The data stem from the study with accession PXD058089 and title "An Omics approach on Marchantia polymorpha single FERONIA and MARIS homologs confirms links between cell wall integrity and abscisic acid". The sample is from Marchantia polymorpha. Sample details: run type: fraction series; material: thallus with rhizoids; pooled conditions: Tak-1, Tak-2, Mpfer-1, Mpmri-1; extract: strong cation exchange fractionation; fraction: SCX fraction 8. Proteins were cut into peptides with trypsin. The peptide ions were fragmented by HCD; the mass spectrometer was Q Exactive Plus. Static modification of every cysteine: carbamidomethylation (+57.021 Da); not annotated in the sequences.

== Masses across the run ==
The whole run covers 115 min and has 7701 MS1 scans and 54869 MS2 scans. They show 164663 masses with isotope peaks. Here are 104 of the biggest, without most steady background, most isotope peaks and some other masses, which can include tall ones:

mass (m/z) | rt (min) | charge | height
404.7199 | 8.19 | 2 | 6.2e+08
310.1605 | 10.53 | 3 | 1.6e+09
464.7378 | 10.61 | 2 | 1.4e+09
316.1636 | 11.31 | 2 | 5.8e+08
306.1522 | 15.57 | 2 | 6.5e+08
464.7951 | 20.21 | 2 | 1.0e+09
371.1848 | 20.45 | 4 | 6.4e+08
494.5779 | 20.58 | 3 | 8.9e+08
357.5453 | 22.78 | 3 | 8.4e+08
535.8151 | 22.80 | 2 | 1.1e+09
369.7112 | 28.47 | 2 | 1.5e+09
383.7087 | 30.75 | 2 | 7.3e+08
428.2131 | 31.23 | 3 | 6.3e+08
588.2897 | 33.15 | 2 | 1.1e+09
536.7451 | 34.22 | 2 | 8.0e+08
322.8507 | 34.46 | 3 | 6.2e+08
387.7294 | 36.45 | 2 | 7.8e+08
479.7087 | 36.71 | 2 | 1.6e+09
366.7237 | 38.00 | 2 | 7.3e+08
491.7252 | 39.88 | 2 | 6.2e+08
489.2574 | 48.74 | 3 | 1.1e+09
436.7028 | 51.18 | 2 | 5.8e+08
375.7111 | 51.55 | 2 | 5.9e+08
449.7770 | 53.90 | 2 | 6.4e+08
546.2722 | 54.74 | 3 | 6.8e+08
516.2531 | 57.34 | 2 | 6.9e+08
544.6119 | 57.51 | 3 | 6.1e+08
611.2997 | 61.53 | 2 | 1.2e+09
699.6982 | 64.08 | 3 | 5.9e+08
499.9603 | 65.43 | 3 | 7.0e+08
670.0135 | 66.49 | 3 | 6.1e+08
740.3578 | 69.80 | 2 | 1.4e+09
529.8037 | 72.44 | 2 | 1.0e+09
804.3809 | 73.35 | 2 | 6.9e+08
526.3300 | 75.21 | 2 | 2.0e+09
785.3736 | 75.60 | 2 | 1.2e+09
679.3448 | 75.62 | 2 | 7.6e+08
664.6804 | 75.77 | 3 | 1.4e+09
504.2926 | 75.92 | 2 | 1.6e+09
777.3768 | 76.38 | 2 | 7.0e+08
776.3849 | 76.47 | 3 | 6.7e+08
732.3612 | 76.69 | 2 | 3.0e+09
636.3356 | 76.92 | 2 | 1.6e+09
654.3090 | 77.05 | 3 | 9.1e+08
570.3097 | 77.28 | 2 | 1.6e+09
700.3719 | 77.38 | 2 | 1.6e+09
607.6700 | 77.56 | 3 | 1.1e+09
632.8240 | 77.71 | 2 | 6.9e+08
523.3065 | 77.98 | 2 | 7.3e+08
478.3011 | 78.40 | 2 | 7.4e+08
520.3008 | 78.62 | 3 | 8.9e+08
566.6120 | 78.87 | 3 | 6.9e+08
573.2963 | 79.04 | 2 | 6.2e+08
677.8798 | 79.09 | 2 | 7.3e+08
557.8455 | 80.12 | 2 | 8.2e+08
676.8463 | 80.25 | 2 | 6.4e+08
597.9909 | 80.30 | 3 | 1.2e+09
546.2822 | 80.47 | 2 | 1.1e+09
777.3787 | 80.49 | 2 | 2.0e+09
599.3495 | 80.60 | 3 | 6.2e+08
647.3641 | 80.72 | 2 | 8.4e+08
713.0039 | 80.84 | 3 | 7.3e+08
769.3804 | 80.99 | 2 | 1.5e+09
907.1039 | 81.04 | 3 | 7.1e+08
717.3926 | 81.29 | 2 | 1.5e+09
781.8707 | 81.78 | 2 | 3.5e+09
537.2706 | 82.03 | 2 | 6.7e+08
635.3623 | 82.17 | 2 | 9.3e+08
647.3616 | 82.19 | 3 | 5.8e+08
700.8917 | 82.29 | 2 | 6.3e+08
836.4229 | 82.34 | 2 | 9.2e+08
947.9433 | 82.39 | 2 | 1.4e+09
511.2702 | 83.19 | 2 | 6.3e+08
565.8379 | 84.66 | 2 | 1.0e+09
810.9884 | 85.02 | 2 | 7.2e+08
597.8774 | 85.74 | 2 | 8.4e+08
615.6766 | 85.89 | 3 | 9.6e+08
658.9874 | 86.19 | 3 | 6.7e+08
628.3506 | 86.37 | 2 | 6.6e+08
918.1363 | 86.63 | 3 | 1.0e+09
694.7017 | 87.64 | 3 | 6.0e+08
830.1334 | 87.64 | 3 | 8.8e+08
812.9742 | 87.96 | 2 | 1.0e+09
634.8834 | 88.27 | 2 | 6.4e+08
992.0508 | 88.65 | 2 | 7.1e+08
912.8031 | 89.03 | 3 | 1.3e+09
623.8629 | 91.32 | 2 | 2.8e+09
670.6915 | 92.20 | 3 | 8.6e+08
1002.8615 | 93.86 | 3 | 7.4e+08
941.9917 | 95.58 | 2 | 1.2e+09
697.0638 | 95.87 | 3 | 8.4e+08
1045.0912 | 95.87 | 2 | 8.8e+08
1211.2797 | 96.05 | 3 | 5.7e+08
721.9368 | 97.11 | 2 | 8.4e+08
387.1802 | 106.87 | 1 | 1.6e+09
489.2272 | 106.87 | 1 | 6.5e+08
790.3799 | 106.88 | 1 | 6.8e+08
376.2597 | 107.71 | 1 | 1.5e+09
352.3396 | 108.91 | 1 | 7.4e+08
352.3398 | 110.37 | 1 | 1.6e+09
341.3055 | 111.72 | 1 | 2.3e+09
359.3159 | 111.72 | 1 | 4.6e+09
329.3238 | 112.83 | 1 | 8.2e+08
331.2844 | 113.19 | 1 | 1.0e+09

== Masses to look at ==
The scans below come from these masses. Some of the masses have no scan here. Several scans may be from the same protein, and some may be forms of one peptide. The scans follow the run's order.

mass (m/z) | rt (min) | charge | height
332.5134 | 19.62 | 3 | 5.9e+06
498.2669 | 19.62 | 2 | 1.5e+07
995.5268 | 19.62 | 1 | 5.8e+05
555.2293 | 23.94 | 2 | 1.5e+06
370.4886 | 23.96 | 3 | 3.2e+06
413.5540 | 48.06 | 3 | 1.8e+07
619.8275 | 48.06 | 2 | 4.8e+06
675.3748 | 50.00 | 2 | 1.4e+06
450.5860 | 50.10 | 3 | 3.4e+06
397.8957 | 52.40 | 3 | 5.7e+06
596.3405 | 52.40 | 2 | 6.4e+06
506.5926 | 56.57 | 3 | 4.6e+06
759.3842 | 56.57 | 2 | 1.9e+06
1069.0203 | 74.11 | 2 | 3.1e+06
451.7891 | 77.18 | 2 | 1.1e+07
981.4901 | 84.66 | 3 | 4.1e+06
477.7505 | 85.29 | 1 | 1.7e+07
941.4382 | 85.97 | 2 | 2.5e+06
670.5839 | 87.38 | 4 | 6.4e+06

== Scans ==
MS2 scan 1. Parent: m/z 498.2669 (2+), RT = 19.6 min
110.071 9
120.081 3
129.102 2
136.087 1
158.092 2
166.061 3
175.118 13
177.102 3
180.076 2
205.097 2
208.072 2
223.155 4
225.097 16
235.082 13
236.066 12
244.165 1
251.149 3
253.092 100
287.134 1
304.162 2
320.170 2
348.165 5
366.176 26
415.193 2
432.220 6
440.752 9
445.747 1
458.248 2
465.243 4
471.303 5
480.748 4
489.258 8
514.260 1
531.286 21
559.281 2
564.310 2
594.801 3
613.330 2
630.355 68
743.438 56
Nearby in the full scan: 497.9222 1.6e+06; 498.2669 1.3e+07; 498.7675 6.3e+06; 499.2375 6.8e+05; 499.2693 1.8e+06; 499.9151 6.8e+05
Assigned peaks: 110.071 immonium H, 158.092 y1-NH3, 175.118 y1, 223.155 internal HI-CO, 225.097 a2, 235.082 b2-H2O, 251.149 internal HI, 253.092 b2, 287.134 y2-NH3, 304.162 y2, 348.165 b3-H2O, 366.176 b3, 415.193 y3-NH3, 432.220 y3, 440.752 y7^2, 465.243 b4, 489.258 parent-H2O^2, 514.260 y4-NH3, 531.286 y4, 564.310 b5, 613.330 y5-NH3, 630.355 y5, 743.438 y6
Top candidate: DHIVVQER
Est. probability: 99%
Source protein: Prolyl endopeptidase (AXG93_1175s1110, A0A176VP96)

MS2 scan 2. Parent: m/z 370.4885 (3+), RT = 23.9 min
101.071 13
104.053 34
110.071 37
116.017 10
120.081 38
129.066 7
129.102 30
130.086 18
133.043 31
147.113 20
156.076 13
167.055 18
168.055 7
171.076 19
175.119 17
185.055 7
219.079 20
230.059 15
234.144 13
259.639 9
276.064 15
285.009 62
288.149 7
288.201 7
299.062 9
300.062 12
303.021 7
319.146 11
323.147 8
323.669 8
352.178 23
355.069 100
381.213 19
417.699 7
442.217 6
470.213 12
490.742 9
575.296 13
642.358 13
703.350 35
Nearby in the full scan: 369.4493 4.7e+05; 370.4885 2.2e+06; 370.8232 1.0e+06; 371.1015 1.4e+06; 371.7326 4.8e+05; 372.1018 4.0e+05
Assigned peaks: 101.071 internal GA-CO, 104.053 immonium M, 110.071 immonium H, 120.081 immonium F, 129.066 internal GA, 129.102 y1-H2O, 130.086 y1-NH3, 133.043 a1, 147.113 y1, 234.144 y2, 259.639 y4^2, 276.064 b2, 288.149 y5^2, 323.147 internal GAGH, 323.669 y6^2, 352.178 y7^2, 381.213 y3, 417.699 y8^2, 575.296 y5, 703.350 y7
Top candidate: CDMGAGHFSK
Est. probability: 99%
Source protein: Prolyl endopeptidase (AXG93_1175s1110, A0A176VP96)

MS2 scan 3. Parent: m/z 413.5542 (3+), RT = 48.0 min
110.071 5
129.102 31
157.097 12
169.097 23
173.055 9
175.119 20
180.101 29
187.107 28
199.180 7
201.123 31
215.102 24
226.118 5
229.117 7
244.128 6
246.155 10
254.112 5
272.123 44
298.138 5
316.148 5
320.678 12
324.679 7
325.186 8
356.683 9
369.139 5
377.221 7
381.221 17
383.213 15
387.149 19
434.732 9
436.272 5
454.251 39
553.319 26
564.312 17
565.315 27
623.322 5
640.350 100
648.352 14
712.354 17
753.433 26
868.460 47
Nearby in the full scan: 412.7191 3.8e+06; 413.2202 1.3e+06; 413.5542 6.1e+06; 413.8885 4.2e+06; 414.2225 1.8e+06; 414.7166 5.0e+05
Assigned peaks: 110.071 immonium H, 129.102 internal GV-CO, 157.097 internal GV, 173.055 internal DG, 175.119 y1, 187.107 a2, 201.123 internal IS, 215.102 b2, 229.117 internal DI, 244.128 a3, 246.155 y2, 254.112 b3-H2O, 272.123 b3, 298.138 internal DIS-H2O, 316.148 internal DIS, 320.678 y6^2, 377.221 y7^2, 383.213 y3, 387.149 internal DGVD, 434.732 y8^2, 454.251 y4, 553.319 y5, 623.322 y6-NH3, 640.350 y6, 753.433 y7, 868.460 y8
Top candidate: VDGVDISVAHAR
Est. probability: 99%
Source protein: Prolyl endopeptidase (AXG93_1175s1110, A0A176VP96)

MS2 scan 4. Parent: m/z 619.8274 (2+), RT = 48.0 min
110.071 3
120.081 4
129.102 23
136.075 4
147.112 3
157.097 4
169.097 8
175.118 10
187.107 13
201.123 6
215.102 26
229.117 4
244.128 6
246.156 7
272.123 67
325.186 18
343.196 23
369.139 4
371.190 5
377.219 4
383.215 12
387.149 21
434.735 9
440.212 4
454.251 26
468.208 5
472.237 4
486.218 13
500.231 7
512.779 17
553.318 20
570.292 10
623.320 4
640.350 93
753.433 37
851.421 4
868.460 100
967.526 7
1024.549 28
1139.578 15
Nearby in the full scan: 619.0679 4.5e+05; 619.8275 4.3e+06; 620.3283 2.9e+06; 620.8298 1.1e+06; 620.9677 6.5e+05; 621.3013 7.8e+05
The same neutral mass as scan 3, at another charge and at about the same time. Shared peaks include that scan's y3, y4, y5, y6, y7, y7^2, y8 and y8^2.
Assigned peaks: 110.071 immonium H, 129.102 internal GV-CO, 157.097 internal GV, 175.118 y1, 187.107 a2, 201.123 internal IS, 215.102 b2, 229.117 internal DI, 244.128 a3, 246.156 y2, 272.123 b3, 343.196 a4, 371.190 b4, 377.219 y7^2, 383.215 y3, 387.149 internal DGVD, 434.735 y8^2, 454.251 y4, 468.208 b5-H2O, 486.218 b5, 512.779 y10^2, 553.318 y5, 570.292 y11^2, 623.320 y6-NH3, 640.350 y6, 753.433 y7, 868.460 y8, 967.526 y9, 1024.549 y10, 1139.578 y11
Top candidate: VDGVDISVAHAR
Est. probability: 99%
Source protein: Prolyl endopeptidase (AXG93_1175s1110, A0A176VP96)

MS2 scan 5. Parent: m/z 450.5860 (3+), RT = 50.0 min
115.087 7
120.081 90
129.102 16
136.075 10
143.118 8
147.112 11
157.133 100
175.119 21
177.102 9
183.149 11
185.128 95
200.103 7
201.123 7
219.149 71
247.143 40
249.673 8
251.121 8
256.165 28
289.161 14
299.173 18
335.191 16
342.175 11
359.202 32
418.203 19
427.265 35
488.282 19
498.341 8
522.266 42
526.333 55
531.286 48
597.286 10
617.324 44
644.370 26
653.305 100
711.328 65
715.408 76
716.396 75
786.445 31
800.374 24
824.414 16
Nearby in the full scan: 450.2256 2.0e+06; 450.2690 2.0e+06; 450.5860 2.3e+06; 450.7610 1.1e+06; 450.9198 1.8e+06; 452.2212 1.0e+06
Assigned peaks: 120.081 immonium F, 129.102 y1-H2O, 147.112 y1, 299.173 internal VQA, 335.191 y3, 427.265 b4, 498.341 a5, 526.333 b5, 597.286 y5, 711.328 y7, 824.414 y8
Top candidate: KVQAVLGGFDSTK
Est. probability: 99%
Source protein: Prolyl endopeptidase (AXG93_1175s1110, A0A176VP96)
Probable second peptide in the scan: VFMYPSR (2+, m/z 450.23): 175.119 y1, 247.143 b2, 359.202 y3, 522.266 y4, 653.305 y5, 800.374 y6

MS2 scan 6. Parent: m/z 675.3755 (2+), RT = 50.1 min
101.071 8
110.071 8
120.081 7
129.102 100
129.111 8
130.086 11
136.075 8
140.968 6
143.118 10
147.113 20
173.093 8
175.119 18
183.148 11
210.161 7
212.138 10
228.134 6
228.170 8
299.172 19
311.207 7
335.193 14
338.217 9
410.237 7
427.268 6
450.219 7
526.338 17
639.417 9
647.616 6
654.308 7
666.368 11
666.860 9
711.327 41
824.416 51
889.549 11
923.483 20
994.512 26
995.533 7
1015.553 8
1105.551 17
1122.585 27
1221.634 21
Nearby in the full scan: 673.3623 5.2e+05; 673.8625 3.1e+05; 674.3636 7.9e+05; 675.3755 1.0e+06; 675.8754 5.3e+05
Same neutral mass as scan 5, at another charge and at about the same time. Shared peaks include scan 5's b4, b5, y1, y3, y7 and y8.
Assigned peaks: 101.071 immonium Q, 120.081 immonium F, 129.102 y1-H2O, 130.086 y1-NH3, 147.113 y1, 210.161 b2-H2O, 228.134 internal VQ, 228.170 b2, 299.172 internal VQA, 311.207 b6-H2O^2, 335.193 y3, 338.217 b3-H2O, 410.237 b4-NH3, 427.268 b4, 450.219 y4, 526.338 b5, 639.417 b6, 654.308 y6, 666.368 parent-H2O^2, 666.860 parent-NH3^2, 711.327 y7, 824.416 y8, 923.483 y9, 994.512 y10, 1015.553 b10, 1105.551 y11-NH3, 1122.585 y11, 1221.634 y12
Top candidate: KVQAVLGGFDSTK
Est. probability: 99%
Source protein: Prolyl endopeptidase (AXG93_1175s1110, A0A176VP96)

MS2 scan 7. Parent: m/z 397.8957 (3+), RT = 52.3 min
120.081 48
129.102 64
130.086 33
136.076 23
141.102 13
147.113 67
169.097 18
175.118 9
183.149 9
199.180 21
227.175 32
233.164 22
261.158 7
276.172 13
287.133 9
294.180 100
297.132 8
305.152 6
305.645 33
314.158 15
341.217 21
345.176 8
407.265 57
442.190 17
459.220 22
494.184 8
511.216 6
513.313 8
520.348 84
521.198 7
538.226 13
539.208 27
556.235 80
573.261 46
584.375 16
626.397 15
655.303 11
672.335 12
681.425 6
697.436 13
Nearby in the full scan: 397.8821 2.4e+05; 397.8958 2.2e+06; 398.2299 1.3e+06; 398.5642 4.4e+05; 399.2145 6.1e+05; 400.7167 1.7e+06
Assigned peaks: 120.081 immonium F, 129.102 y1-H2O, 130.086 y1-NH3, 147.113 y1, 199.180 internal LL-CO, 227.175 internal LL, 233.164 internal LF-CO, 261.158 internal LF, 276.172 y2-H2O, 287.133 b5^2, 294.180 y2, 345.176 b3, 407.265 y3, 442.190 b4-NH3, 459.220 b4, 520.348 y4, 556.235 b5-NH3, 573.261 b5, 655.303 b6-NH3, 672.335 b6
Top candidate: KTDNNVLLFK
Est. probability: 99%
Source protein: Prolyl endopeptidase (AXG93_1175s1110, A0A176VP96)

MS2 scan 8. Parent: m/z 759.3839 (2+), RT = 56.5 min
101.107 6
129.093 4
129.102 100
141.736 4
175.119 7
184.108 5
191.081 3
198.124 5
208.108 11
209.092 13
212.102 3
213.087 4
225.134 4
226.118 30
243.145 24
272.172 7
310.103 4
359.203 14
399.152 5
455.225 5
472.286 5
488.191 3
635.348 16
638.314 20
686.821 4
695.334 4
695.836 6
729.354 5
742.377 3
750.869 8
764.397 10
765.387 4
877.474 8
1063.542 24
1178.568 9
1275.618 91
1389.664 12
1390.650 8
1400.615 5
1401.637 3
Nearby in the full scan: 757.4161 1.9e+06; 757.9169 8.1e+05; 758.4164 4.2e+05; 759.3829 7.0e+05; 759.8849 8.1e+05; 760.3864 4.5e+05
Assigned peaks: 101.107 a1, 175.119 y1, 184.108 internal NP-CO, 212.102 internal NP, 213.087 internal PD, 225.134 b2-H2O, 226.118 b2-NH3, 243.145 b2, 272.172 y2, 359.203 y3, 399.152 internal PDGE, 455.225 b4, 472.286 y4, 635.348 y5, 638.314 y11^2, 686.821 y12-NH3^2, 695.334 y12^2, 695.836 y12^2 iso1, 750.869 parent-NH3^2, 764.397 y6, 877.474 y7, 1063.542 y9, 1178.568 y10, 1275.618 y11, 1389.664 y12
Top candidate: KNPDGELEYLSPR
Est. probability: 99%
Source protein: Prolyl endopeptidase (AXG93_1175s1110, A0A176VP96)

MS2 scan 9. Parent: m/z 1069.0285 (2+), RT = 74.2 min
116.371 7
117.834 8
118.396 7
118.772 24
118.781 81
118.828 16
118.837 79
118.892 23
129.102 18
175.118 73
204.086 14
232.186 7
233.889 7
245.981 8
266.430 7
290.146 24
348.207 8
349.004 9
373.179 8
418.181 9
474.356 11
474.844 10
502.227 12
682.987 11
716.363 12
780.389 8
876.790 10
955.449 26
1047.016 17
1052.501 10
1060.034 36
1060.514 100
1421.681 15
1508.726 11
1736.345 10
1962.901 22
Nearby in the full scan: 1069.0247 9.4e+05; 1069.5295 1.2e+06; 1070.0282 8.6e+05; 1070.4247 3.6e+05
Assigned peaks: 175.118 y1, 290.146 y2, 373.179 b3, 502.227 b4, 716.363 y6, 1060.034 parent-H2O^2, 1060.514 parent-NH3^2, 1421.681 b12, 1508.726 b13, 1962.901 b17
Top candidate: RSEETYNSELLVSPIEDR
Est. probability: 90%
Source protein: Prolyl endopeptidase (AXG93_1175s1110, A0A176VP96)

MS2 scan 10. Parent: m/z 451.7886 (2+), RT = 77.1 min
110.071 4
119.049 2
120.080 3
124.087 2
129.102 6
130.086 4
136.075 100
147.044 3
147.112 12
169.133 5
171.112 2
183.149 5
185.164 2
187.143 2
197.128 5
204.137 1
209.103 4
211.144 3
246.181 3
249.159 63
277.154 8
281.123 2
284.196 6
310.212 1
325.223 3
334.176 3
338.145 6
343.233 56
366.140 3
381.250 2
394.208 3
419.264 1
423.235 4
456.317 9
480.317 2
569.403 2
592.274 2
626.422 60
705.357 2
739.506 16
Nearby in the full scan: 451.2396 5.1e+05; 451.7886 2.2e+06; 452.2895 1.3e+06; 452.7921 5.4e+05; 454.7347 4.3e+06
Assigned peaks: 129.102 y1-H2O, 130.086 y1-NH3, 136.075 immonium Y, 147.112 y1, 169.133 internal PV-CO, 171.112 internal LG, 183.149 internal LP-CO, 197.128 internal PV, 211.144 internal LP, 246.181 y2, 249.159 a2, 277.154 b2, 284.196 internal LGL, 310.212 internal LPV, 325.223 y3-H2O, 334.176 b3, 343.233 y3, 381.250 internal GLLP, 456.317 y4, 569.403 y5, 626.422 y6, 739.506 y7
Top candidate: YLGLLPVK
Est. probability: 99%
Source protein: Prolyl endopeptidase (AXG93_1175s1110, A0A176VP96)

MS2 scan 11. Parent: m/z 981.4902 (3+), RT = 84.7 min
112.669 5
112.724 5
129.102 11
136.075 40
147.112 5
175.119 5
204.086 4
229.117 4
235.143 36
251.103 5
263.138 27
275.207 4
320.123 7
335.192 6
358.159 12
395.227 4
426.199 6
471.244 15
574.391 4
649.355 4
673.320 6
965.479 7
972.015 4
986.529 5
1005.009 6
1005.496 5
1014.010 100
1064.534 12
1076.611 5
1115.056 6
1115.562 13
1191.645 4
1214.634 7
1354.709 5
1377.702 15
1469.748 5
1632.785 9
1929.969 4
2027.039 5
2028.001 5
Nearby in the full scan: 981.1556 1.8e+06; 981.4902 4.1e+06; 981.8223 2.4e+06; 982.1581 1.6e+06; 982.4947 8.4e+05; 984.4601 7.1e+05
Assigned peaks: 129.102 y1-H2O, 136.075 immonium Y, 147.112 y1, 235.143 a2, 251.103 internal YS, 263.138 b2, 275.207 y2, 395.227 internal PPTV, 426.199 b3, 574.391 y5, 673.320 internal PPTVYD, 965.479 y17^2, 1005.009 y18-H2O^2, 1005.496 y18-NH3^2, 1014.010 y18^2, 1064.534 y19^2, 1076.611 y10, 1115.056 y20^2, 1115.562 y20^2 iso1, 1191.645 y11, 1354.709 y12, 1469.748 y13, 1632.785 y14, 1929.969 y17, 2027.039 y18
Top candidate: YVYSSLTTPPTVYDYDMNTGVSVLKK at M+1
Est. probability: 99%
Source protein: Prolyl endopeptidase (AXG93_1175s1110, A0A176VP96)

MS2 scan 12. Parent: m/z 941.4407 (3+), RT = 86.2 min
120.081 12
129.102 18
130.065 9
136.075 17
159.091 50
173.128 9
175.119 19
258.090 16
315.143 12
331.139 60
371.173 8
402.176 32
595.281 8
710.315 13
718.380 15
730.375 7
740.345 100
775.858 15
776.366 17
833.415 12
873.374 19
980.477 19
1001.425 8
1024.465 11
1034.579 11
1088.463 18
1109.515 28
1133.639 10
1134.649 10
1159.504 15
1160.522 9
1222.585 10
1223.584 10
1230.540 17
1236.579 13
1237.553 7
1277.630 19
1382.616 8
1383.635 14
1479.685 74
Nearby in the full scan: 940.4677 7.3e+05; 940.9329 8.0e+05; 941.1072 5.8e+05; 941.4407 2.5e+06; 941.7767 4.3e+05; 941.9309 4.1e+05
Assigned peaks: 120.081 immonium F, 136.075 immonium Y, 159.091 immonium W, 175.119 y1, 595.281 y5, 710.315 y6, 730.375 b6, 873.374 y7, 1001.425 y8, 1024.465 y9-CH4SO, 1088.463 y9, 1159.504 y10, 1230.540 y11, 1277.630 b11
Top candidate: KVEFPEPTYSVWQAASQYDSSVM[Oxidation]R at M+1
Est. probability: 80%
Close rivals: KVEFPEPTYSVWQ[Deamidated]AASQYDSSVM[Oxidation]R [10%]
The extra dalton could be deamidation or an isotope peak.
Source protein: Prolyl endopeptidase (AXG93_1175s1110, A0A176VP96)

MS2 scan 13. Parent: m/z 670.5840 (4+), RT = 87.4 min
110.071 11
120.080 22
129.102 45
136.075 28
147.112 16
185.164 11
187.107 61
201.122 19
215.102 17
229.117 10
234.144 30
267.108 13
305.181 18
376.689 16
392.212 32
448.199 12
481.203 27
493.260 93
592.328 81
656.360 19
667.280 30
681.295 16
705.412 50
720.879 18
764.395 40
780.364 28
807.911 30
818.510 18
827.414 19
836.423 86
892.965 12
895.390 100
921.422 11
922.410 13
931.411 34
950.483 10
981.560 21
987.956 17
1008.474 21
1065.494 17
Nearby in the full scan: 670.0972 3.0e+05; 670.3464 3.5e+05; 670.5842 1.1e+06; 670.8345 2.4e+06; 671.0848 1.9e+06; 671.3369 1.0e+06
Assigned peaks: 110.071 immonium H, 129.102 y1-H2O, 136.075 immonium Y, 147.112 y1, 187.107 a2, 201.122 internal VT, 215.102 b2, 229.117 internal VE, 234.144 y2, 267.108 internal EH, 305.181 y3, 392.212 y4, 448.199 b7^2, 481.203 b4, 493.260 y5, 592.328 y6, 656.360 y12^2, 667.280 b5, 705.412 y7, 720.879 y13^2, 764.395 y14^2, 780.364 b6, 807.911 y15^2, 827.414 y16-H2O^2, 836.423 y16^2, 892.965 y17^2, 895.390 b7, 922.410 b16-H2O^2, 931.411 b16^2, 950.483 y18^2, 981.560 y9, 987.956 b17^2, 1008.474 b8, 1065.494 b9
Top candidate: DVEHWLDLGSSESDKYLLVTSASK
Est. probability: 99%
Source protein: Prolyl endopeptidase (AXG93_1175s1110, A0A176VP96)

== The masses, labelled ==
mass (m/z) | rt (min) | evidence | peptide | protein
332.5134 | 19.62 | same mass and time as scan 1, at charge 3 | DHIVVQER | Prolyl endopeptidase (A0A176VP96)
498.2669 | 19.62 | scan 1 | DHIVVQER | Prolyl endopeptidase (A0A176VP96)
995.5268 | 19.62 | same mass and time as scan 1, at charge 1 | DHIVVQER | Prolyl endopeptidase (A0A176VP96)
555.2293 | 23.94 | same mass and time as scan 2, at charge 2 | CDMGAGHFSK | Prolyl endopeptidase (A0A176VP96)
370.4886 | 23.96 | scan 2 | CDMGAGHFSK | Prolyl endopeptidase (A0A176VP96)
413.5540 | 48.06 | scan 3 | VDGVDISVAHAR | Prolyl endopeptidase (A0A176VP96)
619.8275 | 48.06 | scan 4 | VDGVDISVAHAR | Prolyl endopeptidase (A0A176VP96)
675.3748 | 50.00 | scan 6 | KVQAVLGGFDSTK | Prolyl endopeptidase (A0A176VP96)
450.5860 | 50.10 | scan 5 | KVQAVLGGFDSTK | Prolyl endopeptidase (A0A176VP96)
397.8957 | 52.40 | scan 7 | KTDNNVLLFK | Prolyl endopeptidase (A0A176VP96)
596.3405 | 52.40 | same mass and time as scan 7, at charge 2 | KTDNNVLLFK | Prolyl endopeptidase (A0A176VP96)
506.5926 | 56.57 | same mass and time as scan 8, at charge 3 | KNPDGELEYLSPR | Prolyl endopeptidase (A0A176VP96)
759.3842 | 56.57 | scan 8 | KNPDGELEYLSPR | Prolyl endopeptidase (A0A176VP96)
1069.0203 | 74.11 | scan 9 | RSEETYNSELLVSPIEDR | Prolyl endopeptidase (A0A176VP96)
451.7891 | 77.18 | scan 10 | YLGLLPVK | Prolyl endopeptidase (A0A176VP96)
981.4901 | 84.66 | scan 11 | YVYSSLTTPPTVYDYDMNTGVSVLKK at M+1 | Prolyl endopeptidase (A0A176VP96)
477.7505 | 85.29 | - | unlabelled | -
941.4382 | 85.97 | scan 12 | KVEFPEPTYSVWQAASQYDSSVM[Oxidation]R at M+1 (uncertain) | Prolyl endopeptidase (A0A176VP96)
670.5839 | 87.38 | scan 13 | DVEHWLDLGSSESDKYLLVTSASK | Prolyl endopeptidase (A0A176VP96)

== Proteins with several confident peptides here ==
- Scans 1, 2, 3, 4, 5, 6, 7, 8, 9, 10, 11, 12 and 13: 11 peptides of Prolyl endopeptidase (AXG93_1175s1110, A0A176VP96). These scans cover residues 403-426, 437-461, 469-486, 509-516, 543-604, 828-847 and 867-874 of its 874 residues.